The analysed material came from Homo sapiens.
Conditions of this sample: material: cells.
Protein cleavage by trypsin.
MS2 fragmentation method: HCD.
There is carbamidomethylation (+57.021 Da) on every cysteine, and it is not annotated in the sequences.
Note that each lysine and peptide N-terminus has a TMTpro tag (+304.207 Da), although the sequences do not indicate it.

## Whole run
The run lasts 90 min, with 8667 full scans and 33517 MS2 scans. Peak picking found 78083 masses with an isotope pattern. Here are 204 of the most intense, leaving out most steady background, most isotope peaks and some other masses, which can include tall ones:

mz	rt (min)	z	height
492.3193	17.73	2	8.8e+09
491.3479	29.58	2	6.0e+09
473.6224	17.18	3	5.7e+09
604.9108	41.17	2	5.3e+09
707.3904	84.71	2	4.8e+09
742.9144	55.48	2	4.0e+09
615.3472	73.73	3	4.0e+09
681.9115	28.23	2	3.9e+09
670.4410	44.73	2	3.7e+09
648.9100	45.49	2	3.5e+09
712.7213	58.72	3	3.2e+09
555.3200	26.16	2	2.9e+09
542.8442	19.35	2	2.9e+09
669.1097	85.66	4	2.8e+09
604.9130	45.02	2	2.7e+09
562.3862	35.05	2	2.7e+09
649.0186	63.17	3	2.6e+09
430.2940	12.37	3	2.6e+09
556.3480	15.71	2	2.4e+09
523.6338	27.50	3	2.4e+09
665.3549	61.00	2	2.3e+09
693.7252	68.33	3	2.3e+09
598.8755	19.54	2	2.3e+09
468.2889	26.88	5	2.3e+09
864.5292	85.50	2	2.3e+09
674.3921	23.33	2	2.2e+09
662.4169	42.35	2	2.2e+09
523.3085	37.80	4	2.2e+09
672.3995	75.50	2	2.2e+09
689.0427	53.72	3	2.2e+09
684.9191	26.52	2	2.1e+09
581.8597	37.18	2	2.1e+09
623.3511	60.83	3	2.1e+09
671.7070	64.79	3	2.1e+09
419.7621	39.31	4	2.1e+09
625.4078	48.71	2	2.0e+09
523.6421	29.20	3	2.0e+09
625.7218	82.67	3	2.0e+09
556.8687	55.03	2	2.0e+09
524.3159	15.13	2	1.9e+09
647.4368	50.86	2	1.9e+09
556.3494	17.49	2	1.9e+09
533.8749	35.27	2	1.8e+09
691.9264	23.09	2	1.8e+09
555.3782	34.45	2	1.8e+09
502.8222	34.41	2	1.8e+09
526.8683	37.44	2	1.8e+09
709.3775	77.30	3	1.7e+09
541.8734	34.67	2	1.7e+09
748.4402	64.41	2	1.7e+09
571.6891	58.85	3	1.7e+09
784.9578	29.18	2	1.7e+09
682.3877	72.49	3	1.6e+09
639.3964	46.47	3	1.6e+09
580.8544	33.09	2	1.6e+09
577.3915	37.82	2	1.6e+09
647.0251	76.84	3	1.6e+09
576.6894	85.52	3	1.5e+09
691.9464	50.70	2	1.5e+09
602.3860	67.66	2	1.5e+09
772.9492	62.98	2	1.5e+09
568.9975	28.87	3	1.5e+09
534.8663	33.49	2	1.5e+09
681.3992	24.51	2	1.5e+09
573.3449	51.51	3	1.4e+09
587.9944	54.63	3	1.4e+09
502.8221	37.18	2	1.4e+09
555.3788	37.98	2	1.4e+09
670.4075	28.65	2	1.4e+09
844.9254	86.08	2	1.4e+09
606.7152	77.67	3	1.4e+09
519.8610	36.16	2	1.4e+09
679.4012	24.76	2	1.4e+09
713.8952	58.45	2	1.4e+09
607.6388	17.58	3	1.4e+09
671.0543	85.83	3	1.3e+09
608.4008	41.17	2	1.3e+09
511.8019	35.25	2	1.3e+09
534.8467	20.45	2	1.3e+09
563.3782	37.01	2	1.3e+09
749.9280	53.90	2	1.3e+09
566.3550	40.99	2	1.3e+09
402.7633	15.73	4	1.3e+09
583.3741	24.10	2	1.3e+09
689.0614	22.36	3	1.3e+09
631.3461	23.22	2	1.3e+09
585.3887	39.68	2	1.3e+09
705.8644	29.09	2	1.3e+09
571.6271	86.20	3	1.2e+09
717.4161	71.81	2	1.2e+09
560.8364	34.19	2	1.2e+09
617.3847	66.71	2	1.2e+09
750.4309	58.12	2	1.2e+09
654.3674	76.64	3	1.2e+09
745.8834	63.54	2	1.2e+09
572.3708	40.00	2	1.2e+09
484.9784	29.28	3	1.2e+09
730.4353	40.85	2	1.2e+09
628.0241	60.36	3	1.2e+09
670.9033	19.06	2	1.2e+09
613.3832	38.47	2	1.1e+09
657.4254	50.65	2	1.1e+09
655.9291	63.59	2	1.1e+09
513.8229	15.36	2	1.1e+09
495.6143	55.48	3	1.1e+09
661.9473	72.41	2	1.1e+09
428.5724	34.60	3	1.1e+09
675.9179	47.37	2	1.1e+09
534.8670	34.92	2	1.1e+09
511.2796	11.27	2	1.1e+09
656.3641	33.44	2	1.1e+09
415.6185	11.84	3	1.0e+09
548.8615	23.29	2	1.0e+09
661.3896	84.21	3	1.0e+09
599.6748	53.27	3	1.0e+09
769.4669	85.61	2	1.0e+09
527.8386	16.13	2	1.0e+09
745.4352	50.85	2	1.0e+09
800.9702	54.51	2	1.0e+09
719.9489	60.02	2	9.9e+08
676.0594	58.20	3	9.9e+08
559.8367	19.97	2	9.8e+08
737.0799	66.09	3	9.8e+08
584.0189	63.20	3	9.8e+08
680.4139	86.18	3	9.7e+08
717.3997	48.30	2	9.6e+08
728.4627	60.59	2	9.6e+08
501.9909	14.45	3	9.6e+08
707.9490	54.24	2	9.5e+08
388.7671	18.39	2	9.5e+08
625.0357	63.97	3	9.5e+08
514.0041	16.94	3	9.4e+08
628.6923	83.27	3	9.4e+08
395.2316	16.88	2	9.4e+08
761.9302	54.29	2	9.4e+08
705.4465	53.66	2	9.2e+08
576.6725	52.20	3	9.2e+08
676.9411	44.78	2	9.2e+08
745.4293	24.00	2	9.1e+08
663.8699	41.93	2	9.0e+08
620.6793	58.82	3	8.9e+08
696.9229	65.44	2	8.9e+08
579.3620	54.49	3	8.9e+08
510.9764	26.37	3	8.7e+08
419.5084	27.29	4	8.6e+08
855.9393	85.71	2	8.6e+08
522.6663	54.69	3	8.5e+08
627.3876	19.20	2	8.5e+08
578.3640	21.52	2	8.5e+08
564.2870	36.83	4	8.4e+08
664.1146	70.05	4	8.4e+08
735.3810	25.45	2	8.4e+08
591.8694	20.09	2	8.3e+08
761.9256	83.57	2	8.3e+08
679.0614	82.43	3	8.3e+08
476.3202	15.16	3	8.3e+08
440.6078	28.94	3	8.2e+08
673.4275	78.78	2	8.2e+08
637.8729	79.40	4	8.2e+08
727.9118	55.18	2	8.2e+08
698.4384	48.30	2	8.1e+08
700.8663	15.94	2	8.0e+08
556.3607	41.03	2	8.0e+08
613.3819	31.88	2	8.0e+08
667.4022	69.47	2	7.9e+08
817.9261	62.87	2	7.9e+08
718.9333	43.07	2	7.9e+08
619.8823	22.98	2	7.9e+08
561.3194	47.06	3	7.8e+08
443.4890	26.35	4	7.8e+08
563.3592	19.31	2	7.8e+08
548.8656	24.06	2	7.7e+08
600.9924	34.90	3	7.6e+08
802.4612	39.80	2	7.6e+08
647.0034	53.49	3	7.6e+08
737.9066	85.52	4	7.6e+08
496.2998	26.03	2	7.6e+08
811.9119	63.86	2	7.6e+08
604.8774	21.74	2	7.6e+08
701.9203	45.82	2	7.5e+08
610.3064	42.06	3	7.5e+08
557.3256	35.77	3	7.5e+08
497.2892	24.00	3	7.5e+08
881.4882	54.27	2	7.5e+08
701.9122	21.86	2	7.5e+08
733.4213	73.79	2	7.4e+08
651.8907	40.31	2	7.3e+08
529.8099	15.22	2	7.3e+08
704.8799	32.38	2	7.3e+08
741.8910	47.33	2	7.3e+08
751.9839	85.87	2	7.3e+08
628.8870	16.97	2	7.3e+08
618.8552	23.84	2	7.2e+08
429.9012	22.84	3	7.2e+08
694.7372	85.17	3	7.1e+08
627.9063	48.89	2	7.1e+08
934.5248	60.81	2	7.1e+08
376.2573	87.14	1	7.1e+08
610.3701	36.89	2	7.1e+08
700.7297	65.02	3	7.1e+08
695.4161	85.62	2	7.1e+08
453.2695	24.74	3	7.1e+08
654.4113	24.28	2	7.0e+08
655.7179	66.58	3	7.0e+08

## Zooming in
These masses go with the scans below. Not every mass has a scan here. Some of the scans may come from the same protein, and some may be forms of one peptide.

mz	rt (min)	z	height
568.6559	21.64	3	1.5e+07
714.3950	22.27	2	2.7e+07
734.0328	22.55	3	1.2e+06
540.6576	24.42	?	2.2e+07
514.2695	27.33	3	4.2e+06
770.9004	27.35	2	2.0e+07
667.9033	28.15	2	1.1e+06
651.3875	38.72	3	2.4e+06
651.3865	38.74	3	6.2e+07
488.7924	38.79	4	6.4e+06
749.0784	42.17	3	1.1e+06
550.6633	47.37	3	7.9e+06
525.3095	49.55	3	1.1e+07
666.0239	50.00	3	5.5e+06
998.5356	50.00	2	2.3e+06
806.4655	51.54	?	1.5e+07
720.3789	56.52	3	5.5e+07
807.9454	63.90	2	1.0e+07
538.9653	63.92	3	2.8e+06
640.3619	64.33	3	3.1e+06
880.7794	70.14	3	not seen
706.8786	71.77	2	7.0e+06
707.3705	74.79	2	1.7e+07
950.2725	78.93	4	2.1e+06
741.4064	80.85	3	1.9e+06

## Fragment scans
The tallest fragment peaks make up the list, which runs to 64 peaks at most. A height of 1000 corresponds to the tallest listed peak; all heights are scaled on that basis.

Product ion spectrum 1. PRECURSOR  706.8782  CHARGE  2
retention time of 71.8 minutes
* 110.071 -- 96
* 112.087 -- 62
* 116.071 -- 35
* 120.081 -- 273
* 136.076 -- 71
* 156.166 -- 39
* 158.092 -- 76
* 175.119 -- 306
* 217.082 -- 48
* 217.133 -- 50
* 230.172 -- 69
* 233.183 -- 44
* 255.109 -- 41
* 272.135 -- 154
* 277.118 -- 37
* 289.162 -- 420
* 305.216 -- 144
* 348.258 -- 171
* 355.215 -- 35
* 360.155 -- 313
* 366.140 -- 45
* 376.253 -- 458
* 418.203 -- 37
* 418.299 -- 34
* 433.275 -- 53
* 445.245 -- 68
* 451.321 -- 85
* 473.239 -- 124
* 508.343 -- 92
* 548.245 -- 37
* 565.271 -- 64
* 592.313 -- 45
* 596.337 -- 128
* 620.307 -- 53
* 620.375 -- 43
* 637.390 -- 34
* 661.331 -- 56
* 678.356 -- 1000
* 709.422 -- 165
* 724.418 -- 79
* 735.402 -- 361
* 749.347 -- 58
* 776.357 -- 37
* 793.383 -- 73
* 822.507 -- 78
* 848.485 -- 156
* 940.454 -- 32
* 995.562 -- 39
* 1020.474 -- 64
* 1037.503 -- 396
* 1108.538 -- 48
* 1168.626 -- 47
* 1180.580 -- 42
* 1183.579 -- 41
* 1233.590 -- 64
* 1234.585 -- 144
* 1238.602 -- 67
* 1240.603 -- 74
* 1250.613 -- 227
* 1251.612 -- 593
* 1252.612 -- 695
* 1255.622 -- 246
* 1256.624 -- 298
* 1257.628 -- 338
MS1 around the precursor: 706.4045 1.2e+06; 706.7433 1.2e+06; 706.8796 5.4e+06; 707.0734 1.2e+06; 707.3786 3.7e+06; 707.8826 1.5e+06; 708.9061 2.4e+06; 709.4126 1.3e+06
Call: APFDLFENR, very high
Source protein: Heat shock protein HSP 90-alpha (HSP90AA1, P07900)
Marked peaks: 175.119 y1, 289.162 y2, 418.203 y3, 565.271 y4, 678.356 y5, 793.383 y6, 940.454 y7, 1037.503 y8, 376.253 b1, 620.375 b3, 735.402 b4, 848.485 b5, 995.562 b6, 158.092 y1-NH3, 272.135 y2-NH3, 548.245 y4-NH3, 661.331 y5-NH3, 776.357 y6-NH3, 1020.474 y8-NH3, 348.258 a1, 277.118 int(FE), 360.155 int(PFD), 473.239 int(PFDL), 620.307 int(PFDLF), 749.347 int(PFDLFE), 112.087 Imm-R-NH3, 120.081 Imm-F, 305.216 whole tag

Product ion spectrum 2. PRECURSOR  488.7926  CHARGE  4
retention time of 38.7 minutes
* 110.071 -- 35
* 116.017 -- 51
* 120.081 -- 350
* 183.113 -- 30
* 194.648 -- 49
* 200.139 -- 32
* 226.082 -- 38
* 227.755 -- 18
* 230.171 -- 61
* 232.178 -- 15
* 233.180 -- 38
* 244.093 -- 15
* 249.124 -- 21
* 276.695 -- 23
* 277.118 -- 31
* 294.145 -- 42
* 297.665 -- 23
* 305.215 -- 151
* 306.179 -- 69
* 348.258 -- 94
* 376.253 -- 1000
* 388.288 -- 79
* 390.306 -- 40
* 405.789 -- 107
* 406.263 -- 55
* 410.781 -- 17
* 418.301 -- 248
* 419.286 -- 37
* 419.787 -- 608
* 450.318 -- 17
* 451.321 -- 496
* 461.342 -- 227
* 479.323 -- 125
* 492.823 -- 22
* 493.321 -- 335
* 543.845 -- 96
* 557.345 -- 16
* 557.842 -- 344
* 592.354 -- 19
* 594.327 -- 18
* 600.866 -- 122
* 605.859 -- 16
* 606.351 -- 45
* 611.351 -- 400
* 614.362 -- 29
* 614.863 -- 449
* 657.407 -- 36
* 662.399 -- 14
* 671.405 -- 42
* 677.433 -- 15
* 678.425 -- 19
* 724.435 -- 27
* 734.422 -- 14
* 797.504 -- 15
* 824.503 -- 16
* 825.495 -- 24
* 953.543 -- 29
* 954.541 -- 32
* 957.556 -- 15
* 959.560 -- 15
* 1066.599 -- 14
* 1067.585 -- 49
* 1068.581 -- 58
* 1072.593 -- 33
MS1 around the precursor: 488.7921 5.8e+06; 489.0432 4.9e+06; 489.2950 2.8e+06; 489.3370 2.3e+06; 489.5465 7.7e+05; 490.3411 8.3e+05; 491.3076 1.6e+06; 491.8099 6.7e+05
Call: TKFENLCK, very high
Source protein: Heat shock protein HSP 90-alpha (HSP90AA1, P07900) (or a close relative)
Marked peaks: 451.321 y1, 611.351 y2, 306.179 y2++, 724.435 y3, 406.263 b1, 419.787 b2++, 493.321 b3++, 557.842 b4++, 614.863 b5++, 671.405 b6++, 594.327 y2-NH3, 297.665 y2-NH3++, 410.781 b2-H2O++, 605.859 b5-H2O++, 606.351 b5-NH3++, 662.399 b6-H2O++, 226.082 int(EN-H2O), 244.093 int(EN), 249.124 int(FE-CO), 277.118 int(FE), 120.081 Imm-F, 305.215 whole tag

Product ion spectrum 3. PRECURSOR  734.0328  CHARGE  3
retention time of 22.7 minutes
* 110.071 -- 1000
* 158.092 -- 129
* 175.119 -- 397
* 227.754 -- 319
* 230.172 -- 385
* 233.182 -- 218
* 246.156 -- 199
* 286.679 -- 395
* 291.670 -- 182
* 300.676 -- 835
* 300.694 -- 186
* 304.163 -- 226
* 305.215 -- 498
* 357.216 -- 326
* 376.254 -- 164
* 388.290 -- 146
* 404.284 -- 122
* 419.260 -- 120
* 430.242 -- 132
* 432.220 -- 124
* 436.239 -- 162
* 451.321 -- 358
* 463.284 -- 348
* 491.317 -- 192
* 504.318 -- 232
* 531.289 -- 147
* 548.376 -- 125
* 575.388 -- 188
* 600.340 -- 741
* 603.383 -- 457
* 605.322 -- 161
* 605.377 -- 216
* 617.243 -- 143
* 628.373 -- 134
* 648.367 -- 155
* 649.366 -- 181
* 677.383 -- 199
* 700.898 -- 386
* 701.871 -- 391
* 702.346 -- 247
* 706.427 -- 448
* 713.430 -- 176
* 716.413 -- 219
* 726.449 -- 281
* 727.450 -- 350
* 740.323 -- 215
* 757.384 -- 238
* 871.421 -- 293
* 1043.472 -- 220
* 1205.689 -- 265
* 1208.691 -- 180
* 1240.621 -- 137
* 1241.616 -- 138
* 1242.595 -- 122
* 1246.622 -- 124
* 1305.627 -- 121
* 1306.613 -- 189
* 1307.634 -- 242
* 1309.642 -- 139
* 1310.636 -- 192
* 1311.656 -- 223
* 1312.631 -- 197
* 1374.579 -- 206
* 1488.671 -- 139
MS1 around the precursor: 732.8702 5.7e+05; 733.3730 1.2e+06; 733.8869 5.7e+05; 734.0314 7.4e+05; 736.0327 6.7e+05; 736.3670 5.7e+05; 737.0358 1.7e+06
Call: ASHIISEDGDNPEVGEAR, very high
Source protein: PAX-interacting protein 1 (PAXIP1, Q6ZW49)
Marked peaks: 175.119 y1, 246.156 y2, 432.220 y4, 531.289 y5, 757.384 y7, 871.421 y8, 1043.472 y10, 1374.579 y13, 376.254 b1, 463.284 b2, 600.340 b3, 300.676 b3++, 713.430 b4, 357.216 b4++, 158.092 y1-NH3, 291.670 b3-H2O++, 1311.656 b10-H2O, 110.071 Imm-H, 305.215 whole tag

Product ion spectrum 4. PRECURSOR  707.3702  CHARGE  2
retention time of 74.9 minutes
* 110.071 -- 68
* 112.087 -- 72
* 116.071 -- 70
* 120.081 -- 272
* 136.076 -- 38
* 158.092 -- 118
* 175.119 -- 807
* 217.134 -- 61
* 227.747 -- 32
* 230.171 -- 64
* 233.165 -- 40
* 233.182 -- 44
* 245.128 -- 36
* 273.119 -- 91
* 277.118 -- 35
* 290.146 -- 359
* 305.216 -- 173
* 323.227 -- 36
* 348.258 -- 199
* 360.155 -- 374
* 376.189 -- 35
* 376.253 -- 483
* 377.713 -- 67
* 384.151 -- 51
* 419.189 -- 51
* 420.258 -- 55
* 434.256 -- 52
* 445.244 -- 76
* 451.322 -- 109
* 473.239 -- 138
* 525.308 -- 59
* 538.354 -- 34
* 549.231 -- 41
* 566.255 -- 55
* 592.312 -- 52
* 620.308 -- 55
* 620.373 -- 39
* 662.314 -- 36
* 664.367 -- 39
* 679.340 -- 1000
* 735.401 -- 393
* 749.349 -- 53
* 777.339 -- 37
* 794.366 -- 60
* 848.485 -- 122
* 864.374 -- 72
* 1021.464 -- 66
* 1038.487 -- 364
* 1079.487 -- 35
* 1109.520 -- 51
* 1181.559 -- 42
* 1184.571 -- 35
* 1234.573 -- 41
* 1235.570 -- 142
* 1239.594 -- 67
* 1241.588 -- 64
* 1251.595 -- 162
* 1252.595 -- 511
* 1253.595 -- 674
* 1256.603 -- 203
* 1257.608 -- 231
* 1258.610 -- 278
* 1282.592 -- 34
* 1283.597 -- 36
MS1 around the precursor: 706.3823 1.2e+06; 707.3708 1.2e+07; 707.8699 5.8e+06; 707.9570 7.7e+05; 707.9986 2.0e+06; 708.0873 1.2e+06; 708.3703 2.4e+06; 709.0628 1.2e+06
Relative to scan 1, the neutral mass is about 0.98 Da heavier. Recurring here: that scan's b1, b3, b4, b5 and y1. Shifted by that mass: scan 1's y2 to 290.146, y3 to 419.189, y4 to 566.255, y5 to 679.340, y6 to 794.366.
Call: APFDLFEN(deam)R, very high
Source protein: Heat shock protein HSP 90-alpha (HSP90AA1, P07900)
Marked peaks: 175.119 y1, 290.146 y2, 419.189 y3, 566.255 y4, 679.340 y5, 794.366 y6, 1038.487 y8, 376.253 b1, 620.373 b3, 735.401 b4, 848.485 b5, 158.092 y1-NH3, 273.119 y2-NH3, 549.231 y4-NH3, 662.314 y5-NH3, 777.339 y6-NH3, 1021.464 y8-NH3, 348.258 a1, 217.134 int(PF-CO), 245.128 int(PF), 277.118 int(FE), 360.155 int(PFD), 376.189 int(FDL), 473.239 int(PFDL), 620.308 int(PFDLF), 749.349 int(PFDLFE), 112.087 Imm-R-NH3, 120.081 Imm-F, 305.216 whole tag

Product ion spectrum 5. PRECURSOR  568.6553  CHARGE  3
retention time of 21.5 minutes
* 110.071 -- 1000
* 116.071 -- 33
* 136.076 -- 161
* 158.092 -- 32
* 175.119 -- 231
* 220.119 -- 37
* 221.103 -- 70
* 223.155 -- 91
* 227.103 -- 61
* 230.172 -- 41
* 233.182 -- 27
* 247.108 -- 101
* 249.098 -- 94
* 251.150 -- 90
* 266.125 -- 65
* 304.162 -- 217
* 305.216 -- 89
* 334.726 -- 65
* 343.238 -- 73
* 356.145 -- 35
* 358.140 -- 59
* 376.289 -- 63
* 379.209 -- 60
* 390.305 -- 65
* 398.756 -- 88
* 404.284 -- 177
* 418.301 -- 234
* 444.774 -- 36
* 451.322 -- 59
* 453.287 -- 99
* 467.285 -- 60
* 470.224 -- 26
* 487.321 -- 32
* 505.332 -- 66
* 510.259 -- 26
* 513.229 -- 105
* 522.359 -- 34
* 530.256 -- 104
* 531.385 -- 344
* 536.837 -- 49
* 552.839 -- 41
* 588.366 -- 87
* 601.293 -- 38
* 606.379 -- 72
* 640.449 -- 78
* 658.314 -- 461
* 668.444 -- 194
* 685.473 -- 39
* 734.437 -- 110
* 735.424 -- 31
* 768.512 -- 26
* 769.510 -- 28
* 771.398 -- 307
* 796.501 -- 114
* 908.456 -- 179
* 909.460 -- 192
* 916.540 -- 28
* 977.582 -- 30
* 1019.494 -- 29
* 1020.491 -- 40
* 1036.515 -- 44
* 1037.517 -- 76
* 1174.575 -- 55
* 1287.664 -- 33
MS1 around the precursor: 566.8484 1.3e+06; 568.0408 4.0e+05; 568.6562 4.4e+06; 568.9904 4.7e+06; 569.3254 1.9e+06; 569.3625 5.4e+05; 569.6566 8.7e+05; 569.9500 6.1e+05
Call: ILHQHLGAPEER, very high
Source protein: Myoferlin (MYOF, Q9NZM1)
Marked peaks: 175.119 y1, 304.162 y2, 530.256 y4, 601.293 y5, 658.314 y6, 771.398 y7, 908.456 y8, 1036.515 y9, 418.301 b1, 531.385 b2, 668.444 b3, 334.726 b3++, 796.501 b4, 398.756 b4++, 467.285 b5++, 158.092 y1-NH3, 513.229 y4-NH3, 1019.494 y9-NH3, 916.540 b5-NH3, 390.305 a1, 640.449 a3, 223.155 int(LH-CO), 227.103 int(PE), 251.150 int(LH), 266.125 int(HQ), 356.145 int(PEE), 379.209 int(LHQ), 110.071 Imm-H, 305.216 whole tag, 909.460 y8 M+1

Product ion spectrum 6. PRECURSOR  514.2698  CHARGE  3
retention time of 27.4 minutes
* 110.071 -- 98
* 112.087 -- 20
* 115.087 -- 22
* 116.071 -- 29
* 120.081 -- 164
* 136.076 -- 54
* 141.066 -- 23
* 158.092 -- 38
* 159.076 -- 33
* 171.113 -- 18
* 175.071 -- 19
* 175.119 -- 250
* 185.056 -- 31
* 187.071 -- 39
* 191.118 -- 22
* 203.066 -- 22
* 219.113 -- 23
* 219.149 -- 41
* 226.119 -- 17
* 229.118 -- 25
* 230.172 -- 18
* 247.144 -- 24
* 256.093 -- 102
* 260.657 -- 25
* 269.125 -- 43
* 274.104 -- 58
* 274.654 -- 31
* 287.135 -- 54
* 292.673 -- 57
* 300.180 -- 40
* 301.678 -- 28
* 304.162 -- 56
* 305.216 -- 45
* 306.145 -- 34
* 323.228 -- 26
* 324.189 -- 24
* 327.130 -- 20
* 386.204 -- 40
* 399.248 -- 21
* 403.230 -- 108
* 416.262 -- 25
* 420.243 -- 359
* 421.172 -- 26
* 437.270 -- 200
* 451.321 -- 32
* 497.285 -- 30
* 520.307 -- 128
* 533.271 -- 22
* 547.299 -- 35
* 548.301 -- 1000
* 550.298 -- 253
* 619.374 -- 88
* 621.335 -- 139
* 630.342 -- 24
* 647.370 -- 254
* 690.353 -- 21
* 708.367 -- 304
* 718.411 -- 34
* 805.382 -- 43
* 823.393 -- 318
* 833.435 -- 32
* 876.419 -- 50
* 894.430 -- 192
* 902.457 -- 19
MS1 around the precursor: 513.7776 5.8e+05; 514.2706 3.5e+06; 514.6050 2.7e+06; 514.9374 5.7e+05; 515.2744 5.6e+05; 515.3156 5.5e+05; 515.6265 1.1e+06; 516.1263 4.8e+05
Call: DQVAN(deam)SAFVER, very high
Source protein: Heat shock protein HSP 90-alpha (HSP90AA1, P07900)
Marked peaks: 175.119 y1, 304.162 y2, 403.230 y3, 550.298 y4, 621.335 y5, 708.367 y6, 823.393 y7, 894.430 y8, 420.243 b1, 548.301 b2, 647.370 b3, 718.411 b4, 833.435 b5, 158.092 y1-NH3, 287.135 y2-NH3, 386.204 y3-NH3, 533.271 y4-NH3, 690.353 y6-H2O, 805.382 y7-H2O, 876.419 y8-H2O, 630.342 b3-NH3, 902.457 b6-H2O, 520.307 a2, 619.374 a3, 141.066 int(SA-H2O), 159.076 int(SA), 171.113 int(VA), 175.071 int(N(deam)S-CO), 185.056 int(N(deam)S-H2O), 187.071 int(AN(deam)), 191.118 int(AF-CO), 203.066 int(N(deam)S), 219.113 int(AF), 219.149 int(FV-CO), 229.118 int(VE), 247.144 int(FV), 256.093 int(AN(deam)S-H2O), 274.104 int(AN(deam)S), 306.145 int(SAF), 421.172 int(N(deam)SAF), 112.087 Imm-R-NH3, 120.081 Imm-F, 305.216 whole tag

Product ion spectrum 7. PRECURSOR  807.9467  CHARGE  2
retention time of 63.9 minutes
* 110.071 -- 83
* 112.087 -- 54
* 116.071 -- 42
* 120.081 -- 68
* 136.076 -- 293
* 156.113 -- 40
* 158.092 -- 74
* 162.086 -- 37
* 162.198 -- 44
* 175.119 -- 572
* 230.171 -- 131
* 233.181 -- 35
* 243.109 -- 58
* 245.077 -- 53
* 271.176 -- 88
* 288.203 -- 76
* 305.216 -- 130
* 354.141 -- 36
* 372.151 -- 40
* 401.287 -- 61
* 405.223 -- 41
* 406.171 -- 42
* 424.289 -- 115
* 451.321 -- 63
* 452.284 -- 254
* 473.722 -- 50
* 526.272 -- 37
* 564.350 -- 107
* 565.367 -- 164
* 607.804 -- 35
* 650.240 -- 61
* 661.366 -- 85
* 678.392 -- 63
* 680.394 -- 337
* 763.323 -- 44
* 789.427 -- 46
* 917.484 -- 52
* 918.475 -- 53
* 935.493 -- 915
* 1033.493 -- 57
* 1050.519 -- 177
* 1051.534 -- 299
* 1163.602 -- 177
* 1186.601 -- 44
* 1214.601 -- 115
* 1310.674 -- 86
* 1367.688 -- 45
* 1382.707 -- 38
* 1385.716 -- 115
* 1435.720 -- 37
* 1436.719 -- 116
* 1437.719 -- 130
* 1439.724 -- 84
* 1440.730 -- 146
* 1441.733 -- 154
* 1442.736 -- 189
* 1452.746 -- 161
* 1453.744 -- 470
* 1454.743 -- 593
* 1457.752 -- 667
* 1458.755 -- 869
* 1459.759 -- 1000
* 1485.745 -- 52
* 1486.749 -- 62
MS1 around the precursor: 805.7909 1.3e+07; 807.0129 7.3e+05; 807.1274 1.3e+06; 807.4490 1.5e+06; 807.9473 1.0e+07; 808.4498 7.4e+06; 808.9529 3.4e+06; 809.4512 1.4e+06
Call: FIDEQNYILR, very high
Source protein: PAX-interacting protein 1 (PAXIP1, Q6ZW49)
Marked peaks: 175.119 y1, 288.203 y2, 401.287 y3, 564.350 y4, 678.392 y5, 935.493 y7, 1050.519 y8, 1163.602 y9, 452.284 b1, 565.367 b2, 680.394 b3, 1051.534 b6, 1214.601 b7, 158.092 y1-NH3, 271.176 y2-NH3, 661.366 y5-NH3, 789.427 y6-NH3, 917.484 y7-H2O, 918.475 y7-NH3, 1033.493 y8-NH3, 424.289 a1, 1186.601 a7, 243.109 int(QN), 245.077 int(DE), 354.141 int(EQN-H2O), 372.151 int(EQN), 406.171 int(QNY), 112.087 Imm-R-NH3, 120.081 Imm-F, 136.076 Imm-Y, 305.216 whole tag

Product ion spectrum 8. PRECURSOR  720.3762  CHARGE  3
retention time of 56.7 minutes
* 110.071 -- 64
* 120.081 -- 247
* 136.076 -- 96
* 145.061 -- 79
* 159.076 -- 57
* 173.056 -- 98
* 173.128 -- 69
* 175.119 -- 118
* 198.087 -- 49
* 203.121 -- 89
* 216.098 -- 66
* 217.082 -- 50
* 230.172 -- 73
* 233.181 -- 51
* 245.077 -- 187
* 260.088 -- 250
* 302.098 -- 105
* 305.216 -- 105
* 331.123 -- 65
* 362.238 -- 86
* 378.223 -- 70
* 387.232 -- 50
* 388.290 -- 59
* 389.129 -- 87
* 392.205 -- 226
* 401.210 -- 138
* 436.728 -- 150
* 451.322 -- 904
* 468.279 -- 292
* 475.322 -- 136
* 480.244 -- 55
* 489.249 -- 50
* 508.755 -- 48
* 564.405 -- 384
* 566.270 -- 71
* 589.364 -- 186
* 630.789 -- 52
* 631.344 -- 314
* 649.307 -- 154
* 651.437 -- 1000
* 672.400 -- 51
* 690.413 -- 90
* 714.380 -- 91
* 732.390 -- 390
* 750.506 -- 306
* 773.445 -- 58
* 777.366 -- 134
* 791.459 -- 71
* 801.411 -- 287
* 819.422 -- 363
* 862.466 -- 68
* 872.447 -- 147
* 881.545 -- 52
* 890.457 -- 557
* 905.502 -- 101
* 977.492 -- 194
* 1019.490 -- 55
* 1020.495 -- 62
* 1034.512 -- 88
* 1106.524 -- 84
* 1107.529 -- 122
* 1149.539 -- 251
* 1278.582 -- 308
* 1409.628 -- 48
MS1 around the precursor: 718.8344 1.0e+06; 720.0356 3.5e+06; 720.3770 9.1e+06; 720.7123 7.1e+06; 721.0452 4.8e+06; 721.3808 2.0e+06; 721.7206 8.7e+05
Call: YYTSASGDEMVSLK, very high
Source protein: Heat shock protein HSP 90-alpha (HSP90AA1, P07900)
Marked peaks: 451.322 y1, 564.405 y2, 651.437 y3, 750.506 y4, 881.545 y5, 714.380 y11++, 468.279 b1, 631.344 b2, 732.390 b3, 819.422 b4, 890.457 b5, 977.492 b6, 1034.512 b7, 1149.539 b8, 1278.582 b9, 1409.628 b10, 801.411 b4-H2O, 872.447 b5-H2O, 862.466 a5, 145.061 int(SG), 159.076 int(SA), 173.056 int(GD), 198.087 int(ASG-H2O), 216.098 int(ASG), 217.082 int(DE-CO), 245.077 int(DE), 260.088 int(SGD), 302.098 int(GDE), 331.123 int(ASGD), 389.129 int(SGDE), 136.076 Imm-Y, 305.216 whole tag

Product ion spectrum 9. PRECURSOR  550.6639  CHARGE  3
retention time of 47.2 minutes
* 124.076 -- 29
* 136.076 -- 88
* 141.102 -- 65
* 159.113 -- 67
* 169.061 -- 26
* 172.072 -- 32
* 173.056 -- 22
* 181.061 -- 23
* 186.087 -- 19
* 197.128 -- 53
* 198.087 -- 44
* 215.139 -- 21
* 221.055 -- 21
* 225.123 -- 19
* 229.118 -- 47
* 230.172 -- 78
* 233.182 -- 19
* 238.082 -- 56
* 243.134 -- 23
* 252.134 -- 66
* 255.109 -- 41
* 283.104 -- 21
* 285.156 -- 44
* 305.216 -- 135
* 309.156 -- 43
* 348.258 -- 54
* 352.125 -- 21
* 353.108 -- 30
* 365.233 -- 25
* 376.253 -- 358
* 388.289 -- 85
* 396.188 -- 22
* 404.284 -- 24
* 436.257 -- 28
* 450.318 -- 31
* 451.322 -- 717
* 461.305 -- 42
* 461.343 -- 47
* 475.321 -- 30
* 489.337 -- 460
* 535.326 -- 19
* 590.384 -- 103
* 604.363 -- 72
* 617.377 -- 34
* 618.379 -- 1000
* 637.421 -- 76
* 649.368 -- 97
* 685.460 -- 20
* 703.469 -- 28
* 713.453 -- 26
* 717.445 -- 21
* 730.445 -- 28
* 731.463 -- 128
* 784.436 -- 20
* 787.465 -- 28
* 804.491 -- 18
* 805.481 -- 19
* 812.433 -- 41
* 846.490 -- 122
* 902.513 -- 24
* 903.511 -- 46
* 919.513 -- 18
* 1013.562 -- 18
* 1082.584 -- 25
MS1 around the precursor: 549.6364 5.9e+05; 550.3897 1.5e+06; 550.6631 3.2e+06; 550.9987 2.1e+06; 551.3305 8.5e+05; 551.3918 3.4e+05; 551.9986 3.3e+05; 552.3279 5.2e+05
Call: no confident match

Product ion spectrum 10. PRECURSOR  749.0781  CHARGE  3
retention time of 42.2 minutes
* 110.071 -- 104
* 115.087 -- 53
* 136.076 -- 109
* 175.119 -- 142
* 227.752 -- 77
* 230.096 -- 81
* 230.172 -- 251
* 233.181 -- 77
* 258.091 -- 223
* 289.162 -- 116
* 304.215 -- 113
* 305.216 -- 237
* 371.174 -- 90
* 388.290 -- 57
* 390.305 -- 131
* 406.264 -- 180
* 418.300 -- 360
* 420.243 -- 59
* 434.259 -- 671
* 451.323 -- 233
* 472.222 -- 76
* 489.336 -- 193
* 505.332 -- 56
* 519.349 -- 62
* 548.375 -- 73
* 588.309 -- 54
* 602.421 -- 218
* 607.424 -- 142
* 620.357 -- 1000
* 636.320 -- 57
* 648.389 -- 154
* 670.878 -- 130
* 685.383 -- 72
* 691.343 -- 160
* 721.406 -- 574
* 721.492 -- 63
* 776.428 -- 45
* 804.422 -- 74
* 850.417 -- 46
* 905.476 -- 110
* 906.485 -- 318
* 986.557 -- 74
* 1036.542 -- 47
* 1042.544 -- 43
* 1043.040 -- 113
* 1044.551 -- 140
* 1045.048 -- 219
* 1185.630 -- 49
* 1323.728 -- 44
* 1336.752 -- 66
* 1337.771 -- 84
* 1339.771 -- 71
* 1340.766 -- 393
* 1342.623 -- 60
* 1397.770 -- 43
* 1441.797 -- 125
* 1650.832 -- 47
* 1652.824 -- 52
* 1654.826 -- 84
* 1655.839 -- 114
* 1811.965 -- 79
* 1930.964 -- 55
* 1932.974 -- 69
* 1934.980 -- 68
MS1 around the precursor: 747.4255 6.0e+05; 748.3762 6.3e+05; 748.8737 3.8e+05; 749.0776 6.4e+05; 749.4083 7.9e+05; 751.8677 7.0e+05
Call: EPCITPSGITYDRK, very high
Source protein: E3 ubiquitin-protein ligase CHIP (STUB1, Q9UNE7)
Marked peaks: 451.323 y1, 607.424 y2, 304.215 y2++, 986.557 y5, 1340.766 y9, 670.878 y9++, 1441.797 y10, 721.406 y10++, 1811.965 y13, 906.485 y13++, 434.259 b1, 691.343 b3, 804.422 b4, 905.476 b5, 1323.728 y9-NH3, 406.264 a1, 776.428 a4, 371.174 int(PCI), 472.222 int(PCIT), 136.076 Imm-Y, 305.216 whole tag

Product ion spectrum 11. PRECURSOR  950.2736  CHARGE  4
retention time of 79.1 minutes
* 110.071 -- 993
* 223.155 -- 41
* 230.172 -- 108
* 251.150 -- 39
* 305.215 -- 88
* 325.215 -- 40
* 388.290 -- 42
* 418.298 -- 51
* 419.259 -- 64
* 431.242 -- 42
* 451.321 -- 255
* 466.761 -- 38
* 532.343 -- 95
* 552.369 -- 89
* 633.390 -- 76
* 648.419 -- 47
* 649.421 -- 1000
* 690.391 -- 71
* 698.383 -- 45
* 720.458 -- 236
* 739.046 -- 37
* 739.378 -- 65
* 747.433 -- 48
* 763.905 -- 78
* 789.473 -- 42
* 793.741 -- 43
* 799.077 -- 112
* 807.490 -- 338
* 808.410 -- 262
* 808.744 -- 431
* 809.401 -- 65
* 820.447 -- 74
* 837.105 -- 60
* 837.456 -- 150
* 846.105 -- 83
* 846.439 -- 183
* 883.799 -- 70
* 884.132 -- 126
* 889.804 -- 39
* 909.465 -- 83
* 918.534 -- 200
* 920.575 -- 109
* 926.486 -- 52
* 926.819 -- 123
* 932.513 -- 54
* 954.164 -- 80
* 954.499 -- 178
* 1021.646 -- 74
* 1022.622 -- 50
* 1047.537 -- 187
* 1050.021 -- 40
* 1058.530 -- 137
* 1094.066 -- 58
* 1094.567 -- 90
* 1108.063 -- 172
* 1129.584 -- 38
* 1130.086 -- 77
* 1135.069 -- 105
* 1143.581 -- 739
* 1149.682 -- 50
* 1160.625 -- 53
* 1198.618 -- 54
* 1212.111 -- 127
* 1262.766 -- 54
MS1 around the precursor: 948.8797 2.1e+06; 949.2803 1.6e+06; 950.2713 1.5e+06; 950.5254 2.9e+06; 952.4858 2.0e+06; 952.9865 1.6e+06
Call: NITNNADIQQMNRPSNVAHILQTLSAPTK, very high
Source protein: PAX-interacting protein 1 (PAXIP1, Q6ZW49)
Marked peaks: 451.321 y1, 552.369 y2, 649.421 y3, 325.215 y3++, 720.458 y4, 807.490 y5, 920.575 y6, 1149.682 y8, 1262.766 y9, 419.259 b1, 532.343 b2, 633.390 b3, 747.433 b4, 932.513 b6, 1047.537 b7, 1160.625 b8, 909.465 b13++, 1058.530 b16++, 1108.063 b17++, 1143.581 b18++, 1212.111 b19++, 808.410 b19+++, 846.105 b20+++, 883.799 b21+++, 926.486 b22+++, 789.473 y5-H2O, 1050.021 b16-NH3++, 1135.069 b18-NH3++, 223.155 int(HI-CO), 251.150 int(HI), 110.071 Imm-H, 305.215 whole tag, 808.744 b19+++ M+1, 846.439 b20+++ M+1, 884.132 b21+++ M+1, 926.819 b22+++ M+1

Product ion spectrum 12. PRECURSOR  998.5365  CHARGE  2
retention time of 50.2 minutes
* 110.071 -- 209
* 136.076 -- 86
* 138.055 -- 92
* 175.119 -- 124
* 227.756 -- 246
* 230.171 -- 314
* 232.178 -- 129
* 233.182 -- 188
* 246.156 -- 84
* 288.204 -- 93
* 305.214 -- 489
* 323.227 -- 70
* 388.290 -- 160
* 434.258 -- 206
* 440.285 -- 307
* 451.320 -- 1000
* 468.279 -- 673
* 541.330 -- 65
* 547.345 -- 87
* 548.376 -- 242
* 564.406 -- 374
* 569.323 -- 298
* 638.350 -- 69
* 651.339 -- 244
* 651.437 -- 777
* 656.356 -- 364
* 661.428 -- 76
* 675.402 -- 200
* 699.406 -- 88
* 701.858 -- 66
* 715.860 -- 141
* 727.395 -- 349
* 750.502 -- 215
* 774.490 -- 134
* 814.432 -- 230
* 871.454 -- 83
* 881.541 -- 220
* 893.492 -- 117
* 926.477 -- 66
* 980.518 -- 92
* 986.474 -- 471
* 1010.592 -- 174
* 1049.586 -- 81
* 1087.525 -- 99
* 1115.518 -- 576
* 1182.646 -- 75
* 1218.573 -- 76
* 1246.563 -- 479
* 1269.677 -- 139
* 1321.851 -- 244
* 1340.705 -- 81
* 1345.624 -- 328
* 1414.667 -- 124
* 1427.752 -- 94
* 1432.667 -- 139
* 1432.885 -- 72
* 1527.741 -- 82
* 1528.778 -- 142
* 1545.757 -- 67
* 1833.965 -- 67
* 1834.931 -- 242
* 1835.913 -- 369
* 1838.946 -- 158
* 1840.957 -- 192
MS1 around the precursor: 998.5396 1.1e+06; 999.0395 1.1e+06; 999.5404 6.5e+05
Compared with scan 8, this peptide measures about 163.05 Da lighter. Recurring here: that scan's b1, y1, y2, y3, y4 and y5. Shifted by that mass: that scan's b5 to 727.395 (b4 here), b6 to 814.432 (b5 here), b7 to 871.454 (b6 here), b8 to 986.474 (b7 here), b9 to 1115.518 (b8 here).
Call: YTSASGDEMVSLK, very high
Source protein: Heat shock protein HSP 90-alpha (HSP90AA1, P07900)
Marked peaks: 451.320 y1, 564.406 y2, 651.437 y3, 750.502 y4, 881.541 y5, 1010.592 y6, 1182.646 y8, 1269.677 y9, 1340.705 y10, 1427.752 y11, 1528.778 y12, 468.279 b1, 569.323 b2, 656.356 b3, 727.395 b4, 814.432 b5, 871.454 b6, 986.474 b7, 1115.518 b8, 1246.563 b9, 1345.624 b10, 1432.667 b11, 1545.757 b12, 638.350 b3-H2O, 1414.667 b11-H2O, 1527.741 b12-H2O, 440.285 a1, 541.330 a2, 1087.525 a8, 136.076 Imm-Y, 305.214 whole tag

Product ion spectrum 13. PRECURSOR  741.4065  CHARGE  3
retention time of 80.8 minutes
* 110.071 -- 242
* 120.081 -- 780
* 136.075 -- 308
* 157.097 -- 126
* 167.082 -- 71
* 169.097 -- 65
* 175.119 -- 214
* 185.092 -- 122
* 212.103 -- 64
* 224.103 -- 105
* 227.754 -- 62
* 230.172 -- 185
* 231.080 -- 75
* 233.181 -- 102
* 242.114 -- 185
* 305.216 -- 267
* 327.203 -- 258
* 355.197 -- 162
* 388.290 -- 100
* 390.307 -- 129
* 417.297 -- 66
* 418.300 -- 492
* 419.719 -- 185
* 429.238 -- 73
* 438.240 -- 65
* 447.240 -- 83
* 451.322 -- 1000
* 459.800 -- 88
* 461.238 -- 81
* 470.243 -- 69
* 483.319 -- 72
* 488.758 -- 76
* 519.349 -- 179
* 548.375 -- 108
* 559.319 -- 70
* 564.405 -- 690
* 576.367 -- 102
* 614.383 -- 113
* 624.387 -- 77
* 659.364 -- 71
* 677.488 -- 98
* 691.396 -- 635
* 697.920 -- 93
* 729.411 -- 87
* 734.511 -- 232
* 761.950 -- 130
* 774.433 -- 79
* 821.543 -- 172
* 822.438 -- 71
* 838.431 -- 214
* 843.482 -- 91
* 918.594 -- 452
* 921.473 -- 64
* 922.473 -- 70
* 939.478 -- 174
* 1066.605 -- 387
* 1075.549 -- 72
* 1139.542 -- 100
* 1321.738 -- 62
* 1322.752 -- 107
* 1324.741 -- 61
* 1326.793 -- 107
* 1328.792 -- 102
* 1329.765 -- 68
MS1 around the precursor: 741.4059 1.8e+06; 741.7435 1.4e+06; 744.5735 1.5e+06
Call: ITGDM(ox)TMSFPSGIIK, very high
Source protein: F-BAR domain only protein 2 (FCHO2, Q0JRZ9)
Marked peaks: 451.322 y1, 564.405 y2, 677.488 y3, 734.511 y4, 821.543 y5, 918.594 y6, 459.800 y6++, 418.300 b1, 519.349 b2, 576.367 b3, 691.396 b4, 838.431 b5, 939.478 b6, 774.433 b5-CH4SO, 921.473 b6-H2O, 1139.542 b8-H2O, 390.307 a1, 548.375 a3, 157.097 int(PS-CO), 167.082 int(PS-H2O), 185.092 int(PS), 224.103 int(PSG-H2O), 242.114 int(PSG), 355.197 int(PSGI), 120.081 Imm-F, 305.216 whole tag, 922.473 b6-H2O M+1

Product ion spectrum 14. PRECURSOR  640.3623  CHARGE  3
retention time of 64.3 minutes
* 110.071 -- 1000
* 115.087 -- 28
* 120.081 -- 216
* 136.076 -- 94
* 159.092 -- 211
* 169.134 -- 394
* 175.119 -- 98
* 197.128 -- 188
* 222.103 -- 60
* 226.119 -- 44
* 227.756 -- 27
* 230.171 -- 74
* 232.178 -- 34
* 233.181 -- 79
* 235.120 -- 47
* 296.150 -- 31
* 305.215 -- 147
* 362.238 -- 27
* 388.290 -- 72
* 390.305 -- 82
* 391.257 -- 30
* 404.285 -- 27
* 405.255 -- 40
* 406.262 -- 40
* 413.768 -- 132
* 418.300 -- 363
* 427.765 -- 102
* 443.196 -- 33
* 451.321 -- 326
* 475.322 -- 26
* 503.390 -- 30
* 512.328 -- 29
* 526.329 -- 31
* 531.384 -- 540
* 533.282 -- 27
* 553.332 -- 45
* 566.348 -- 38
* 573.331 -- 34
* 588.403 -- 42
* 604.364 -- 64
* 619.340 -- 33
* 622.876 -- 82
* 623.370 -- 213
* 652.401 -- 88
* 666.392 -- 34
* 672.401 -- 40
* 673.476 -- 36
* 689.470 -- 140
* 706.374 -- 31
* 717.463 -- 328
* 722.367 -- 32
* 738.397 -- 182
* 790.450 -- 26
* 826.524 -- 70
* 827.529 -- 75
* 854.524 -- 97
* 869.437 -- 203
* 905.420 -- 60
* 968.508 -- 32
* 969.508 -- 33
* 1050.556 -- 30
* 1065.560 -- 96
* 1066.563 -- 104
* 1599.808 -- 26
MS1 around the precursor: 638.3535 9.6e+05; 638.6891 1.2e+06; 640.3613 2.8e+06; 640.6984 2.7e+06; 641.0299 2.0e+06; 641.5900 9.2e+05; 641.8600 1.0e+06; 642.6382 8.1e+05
Call: LLWHPVMN(deam)GDK, very high
Source protein: Myoferlin (MYOF, Q9NZM1)
Marked peaks: 451.321 y1, 566.348 y2, 623.370 y3, 738.397 y4, 869.437 y5, 968.508 y6, 1065.560 y7, 533.282 y7++, 418.300 b1, 531.384 b2, 717.463 b3, 854.524 b4, 427.765 b4++, 390.305 a1, 503.390 a2, 689.470 a3, 826.524 a4, 169.134 int(PV-CO), 197.128 int(PV), 235.120 int(HP), 443.196 int(PVMN(deam)), 110.071 Imm-H, 159.092 Imm-W, 305.215 whole tag, 969.508 y6 M+1, 1066.563 y7 M+1

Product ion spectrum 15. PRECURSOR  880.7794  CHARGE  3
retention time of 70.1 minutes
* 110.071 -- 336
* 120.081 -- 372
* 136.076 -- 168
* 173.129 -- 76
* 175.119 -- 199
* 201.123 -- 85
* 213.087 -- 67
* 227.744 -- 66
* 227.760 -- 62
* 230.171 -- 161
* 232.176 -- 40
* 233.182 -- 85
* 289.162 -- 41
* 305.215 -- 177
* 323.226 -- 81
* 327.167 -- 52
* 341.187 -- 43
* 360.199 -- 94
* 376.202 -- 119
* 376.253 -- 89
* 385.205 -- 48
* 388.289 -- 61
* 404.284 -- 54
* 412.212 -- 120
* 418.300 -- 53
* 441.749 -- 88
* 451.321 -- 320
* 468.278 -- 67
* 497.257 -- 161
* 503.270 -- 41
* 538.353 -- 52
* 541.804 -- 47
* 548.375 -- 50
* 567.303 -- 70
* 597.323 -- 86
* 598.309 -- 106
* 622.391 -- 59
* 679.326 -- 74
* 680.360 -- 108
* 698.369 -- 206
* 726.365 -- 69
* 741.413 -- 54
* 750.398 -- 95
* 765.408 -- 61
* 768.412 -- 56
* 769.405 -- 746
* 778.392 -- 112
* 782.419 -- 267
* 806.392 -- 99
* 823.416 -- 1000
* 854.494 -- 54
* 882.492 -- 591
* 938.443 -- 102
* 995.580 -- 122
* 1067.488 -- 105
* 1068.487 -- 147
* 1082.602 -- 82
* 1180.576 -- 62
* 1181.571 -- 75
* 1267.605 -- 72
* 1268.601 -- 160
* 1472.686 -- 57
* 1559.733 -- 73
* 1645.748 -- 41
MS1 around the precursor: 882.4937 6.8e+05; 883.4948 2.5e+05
Call: YETALLSSGFSLEDPQTHANR, very high
Source protein: Heat shock protein HSP 90-alpha (HSP90AA1, P07900)
Marked peaks: 175.119 y1, 289.162 y2, 360.199 y3, 497.257 y4, 598.309 y5, 726.365 y6, 823.416 y7, 412.212 y7++, 938.443 y8, 1067.488 y9, 1180.576 y10, 1267.605 y11, 1645.748 y15, 468.278 b1, 597.323 b2, 698.369 b3, 769.405 b4, 882.492 b5, 995.580 b6, 1082.602 b7, 806.392 y7-NH3, 680.360 b3-H2O, 741.413 a4, 854.494 a5, 173.129 int(LS-CO), 201.123 int(LS), 213.087 int(DP), 327.167 int(PQT), 110.071 Imm-H, 120.081 Imm-F, 136.076 Imm-Y, 305.215 whole tag, 1181.571 y10 M+1

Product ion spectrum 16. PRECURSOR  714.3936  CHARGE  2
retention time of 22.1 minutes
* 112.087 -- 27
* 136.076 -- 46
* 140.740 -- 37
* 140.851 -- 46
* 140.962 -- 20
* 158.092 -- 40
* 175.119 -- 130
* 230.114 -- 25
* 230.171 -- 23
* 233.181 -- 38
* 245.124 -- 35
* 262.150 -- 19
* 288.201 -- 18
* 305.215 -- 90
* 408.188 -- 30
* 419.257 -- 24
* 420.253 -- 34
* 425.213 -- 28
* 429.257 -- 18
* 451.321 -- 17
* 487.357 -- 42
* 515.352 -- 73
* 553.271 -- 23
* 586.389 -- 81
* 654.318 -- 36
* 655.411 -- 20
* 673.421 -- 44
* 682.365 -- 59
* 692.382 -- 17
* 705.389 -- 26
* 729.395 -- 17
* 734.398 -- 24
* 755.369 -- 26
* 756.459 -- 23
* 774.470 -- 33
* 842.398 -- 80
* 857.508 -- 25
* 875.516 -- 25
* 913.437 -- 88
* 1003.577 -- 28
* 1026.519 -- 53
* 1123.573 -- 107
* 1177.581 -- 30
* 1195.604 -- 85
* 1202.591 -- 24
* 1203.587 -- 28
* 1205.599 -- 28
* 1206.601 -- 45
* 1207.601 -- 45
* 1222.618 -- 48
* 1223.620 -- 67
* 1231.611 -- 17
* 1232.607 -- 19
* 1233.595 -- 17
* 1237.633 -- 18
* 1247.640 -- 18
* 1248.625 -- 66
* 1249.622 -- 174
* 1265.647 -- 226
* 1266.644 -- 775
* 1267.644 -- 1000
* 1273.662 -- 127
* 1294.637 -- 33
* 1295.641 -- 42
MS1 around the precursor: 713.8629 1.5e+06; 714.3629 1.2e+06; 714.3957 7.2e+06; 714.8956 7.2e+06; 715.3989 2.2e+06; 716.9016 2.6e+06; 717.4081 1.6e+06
Call: PLASTTQYSR, very high
Source protein: Myoferlin (MYOF, Q9NZM1) (or a close relative)
Marked peaks: 175.119 y1, 262.150 y2, 425.213 y3, 553.271 y4, 654.318 y5, 755.369 y6, 842.398 y7, 913.437 y8, 1026.519 y9, 515.352 b2, 586.389 b3, 673.421 b4, 774.470 b5, 875.516 b6, 1003.577 b7, 158.092 y1-NH3, 245.124 y2-NH3, 408.188 y3-NH3, 655.411 b4-H2O, 756.459 b5-H2O, 857.508 b6-H2O, 487.357 a2, 705.389 prec-H2O++, 112.087 Imm-R-NH3, 136.076 Imm-Y, 305.215 whole tag

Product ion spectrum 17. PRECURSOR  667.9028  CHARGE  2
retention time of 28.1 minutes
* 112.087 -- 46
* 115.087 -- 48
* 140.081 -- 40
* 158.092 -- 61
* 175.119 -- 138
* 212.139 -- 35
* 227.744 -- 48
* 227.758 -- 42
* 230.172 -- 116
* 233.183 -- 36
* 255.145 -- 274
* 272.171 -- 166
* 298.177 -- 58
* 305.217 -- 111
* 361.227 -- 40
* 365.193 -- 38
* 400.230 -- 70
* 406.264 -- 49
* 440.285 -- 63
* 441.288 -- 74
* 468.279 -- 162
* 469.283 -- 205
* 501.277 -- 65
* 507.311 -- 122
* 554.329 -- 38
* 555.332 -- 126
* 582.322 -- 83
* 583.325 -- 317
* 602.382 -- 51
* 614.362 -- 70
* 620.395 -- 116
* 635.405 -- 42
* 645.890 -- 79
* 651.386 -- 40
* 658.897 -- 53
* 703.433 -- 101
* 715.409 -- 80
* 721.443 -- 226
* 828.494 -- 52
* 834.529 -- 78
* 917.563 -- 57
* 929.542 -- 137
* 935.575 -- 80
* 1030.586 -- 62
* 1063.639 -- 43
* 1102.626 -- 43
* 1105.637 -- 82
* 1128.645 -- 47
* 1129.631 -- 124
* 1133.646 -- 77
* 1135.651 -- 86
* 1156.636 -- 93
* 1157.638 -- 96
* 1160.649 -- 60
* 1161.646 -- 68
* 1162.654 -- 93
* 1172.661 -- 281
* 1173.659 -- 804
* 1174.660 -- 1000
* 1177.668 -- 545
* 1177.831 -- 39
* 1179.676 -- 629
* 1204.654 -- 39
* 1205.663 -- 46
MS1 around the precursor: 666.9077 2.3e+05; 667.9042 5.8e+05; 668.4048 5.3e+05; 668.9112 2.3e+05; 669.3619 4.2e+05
Call: TTLTITQPR, very high
Source protein: Transcription initiation factor TFIID subunit 6 (TAF6, P49848)
Marked peaks: 175.119 y1, 272.171 y2, 400.230 y3, 501.277 y4, 614.362 y5, 715.409 y6, 828.494 y7, 929.542 y8, 406.264 b1, 507.311 b2, 620.395 b3, 721.443 b4, 834.529 b5, 935.575 b6, 1063.639 b7, 158.092 y1-NH3, 255.145 y2-NH3, 602.382 b3-H2O, 703.433 b4-H2O, 917.563 b6-H2O, 658.897 prec-H2O++, 112.087 Imm-R-NH3, 305.217 whole tag

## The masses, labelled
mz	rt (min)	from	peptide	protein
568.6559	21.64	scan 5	ILHQHLGAPEER	MYOF
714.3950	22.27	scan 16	PLASTTQYSR	MYOF (or a close relative)
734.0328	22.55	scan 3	ASHIISEDGDNPEVGEAR	PAXIP1
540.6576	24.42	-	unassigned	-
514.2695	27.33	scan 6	DQVAN(deam)SAFVER	HSP90AA1
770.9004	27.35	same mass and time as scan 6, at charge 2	DQVAN(deam)SAFVER	HSP90AA1
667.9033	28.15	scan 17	TTLTITQPR	TAF6
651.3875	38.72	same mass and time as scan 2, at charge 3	TKFENLCK	HSP90AA1 (or a close relative)
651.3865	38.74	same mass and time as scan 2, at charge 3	TKFENLCK	HSP90AA1 (or a close relative)
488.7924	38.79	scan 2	TKFENLCK	HSP90AA1 (or a close relative)
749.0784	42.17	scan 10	EPCITPSGITYDRK	STUB1
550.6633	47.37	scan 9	unassigned	-
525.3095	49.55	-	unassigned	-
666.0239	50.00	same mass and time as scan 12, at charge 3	YTSASGDEMVSLK	HSP90AA1
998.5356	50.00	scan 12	YTSASGDEMVSLK	HSP90AA1
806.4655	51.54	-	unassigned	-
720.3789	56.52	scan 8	YYTSASGDEMVSLK	HSP90AA1
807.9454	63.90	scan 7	FIDEQNYILR	PAXIP1
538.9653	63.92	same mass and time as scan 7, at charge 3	FIDEQNYILR	PAXIP1
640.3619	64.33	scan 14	LLWHPVMN(deam)GDK	MYOF
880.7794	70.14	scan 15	YETALLSSGFSLEDPQTHANR	HSP90AA1
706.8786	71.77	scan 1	APFDLFENR	HSP90AA1
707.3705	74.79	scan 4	APFDLFEN(deam)R	HSP90AA1
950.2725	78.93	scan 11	NITNNADIQQMNRPSNVAHILQTLSAPTK	PAXIP1
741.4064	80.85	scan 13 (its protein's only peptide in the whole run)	ITGDM(ox)TMSFPSGIIK	FCHO2 (rests on one peptide)

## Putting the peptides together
- Scans 1, 2, 4, 6, 8, 12 and 15: 6 peptides of Heat shock protein HSP 90-alpha (HSP90AA1, P07900). These scans cover residues 347-355, 465-478, 500-510, 566-573 and 667-687 of its 732 residues. 1 of the peptides could also come from a close relative.
- Scans 3, 7 and 11: 3 peptides of PAX-interacting protein 1 (PAXIP1, Q6ZW49). These scans cover residues 46-63, 340-368 and 939-948 of its 1069 residues.
- Scans 5, 14 and 16: 3 peptides of Myoferlin (MYOF, Q9NZM1). These scans cover residues 612-621, 1248-1258 and 1715-1726 of its 2061 residues. 1 of the peptides could also come from a close relative.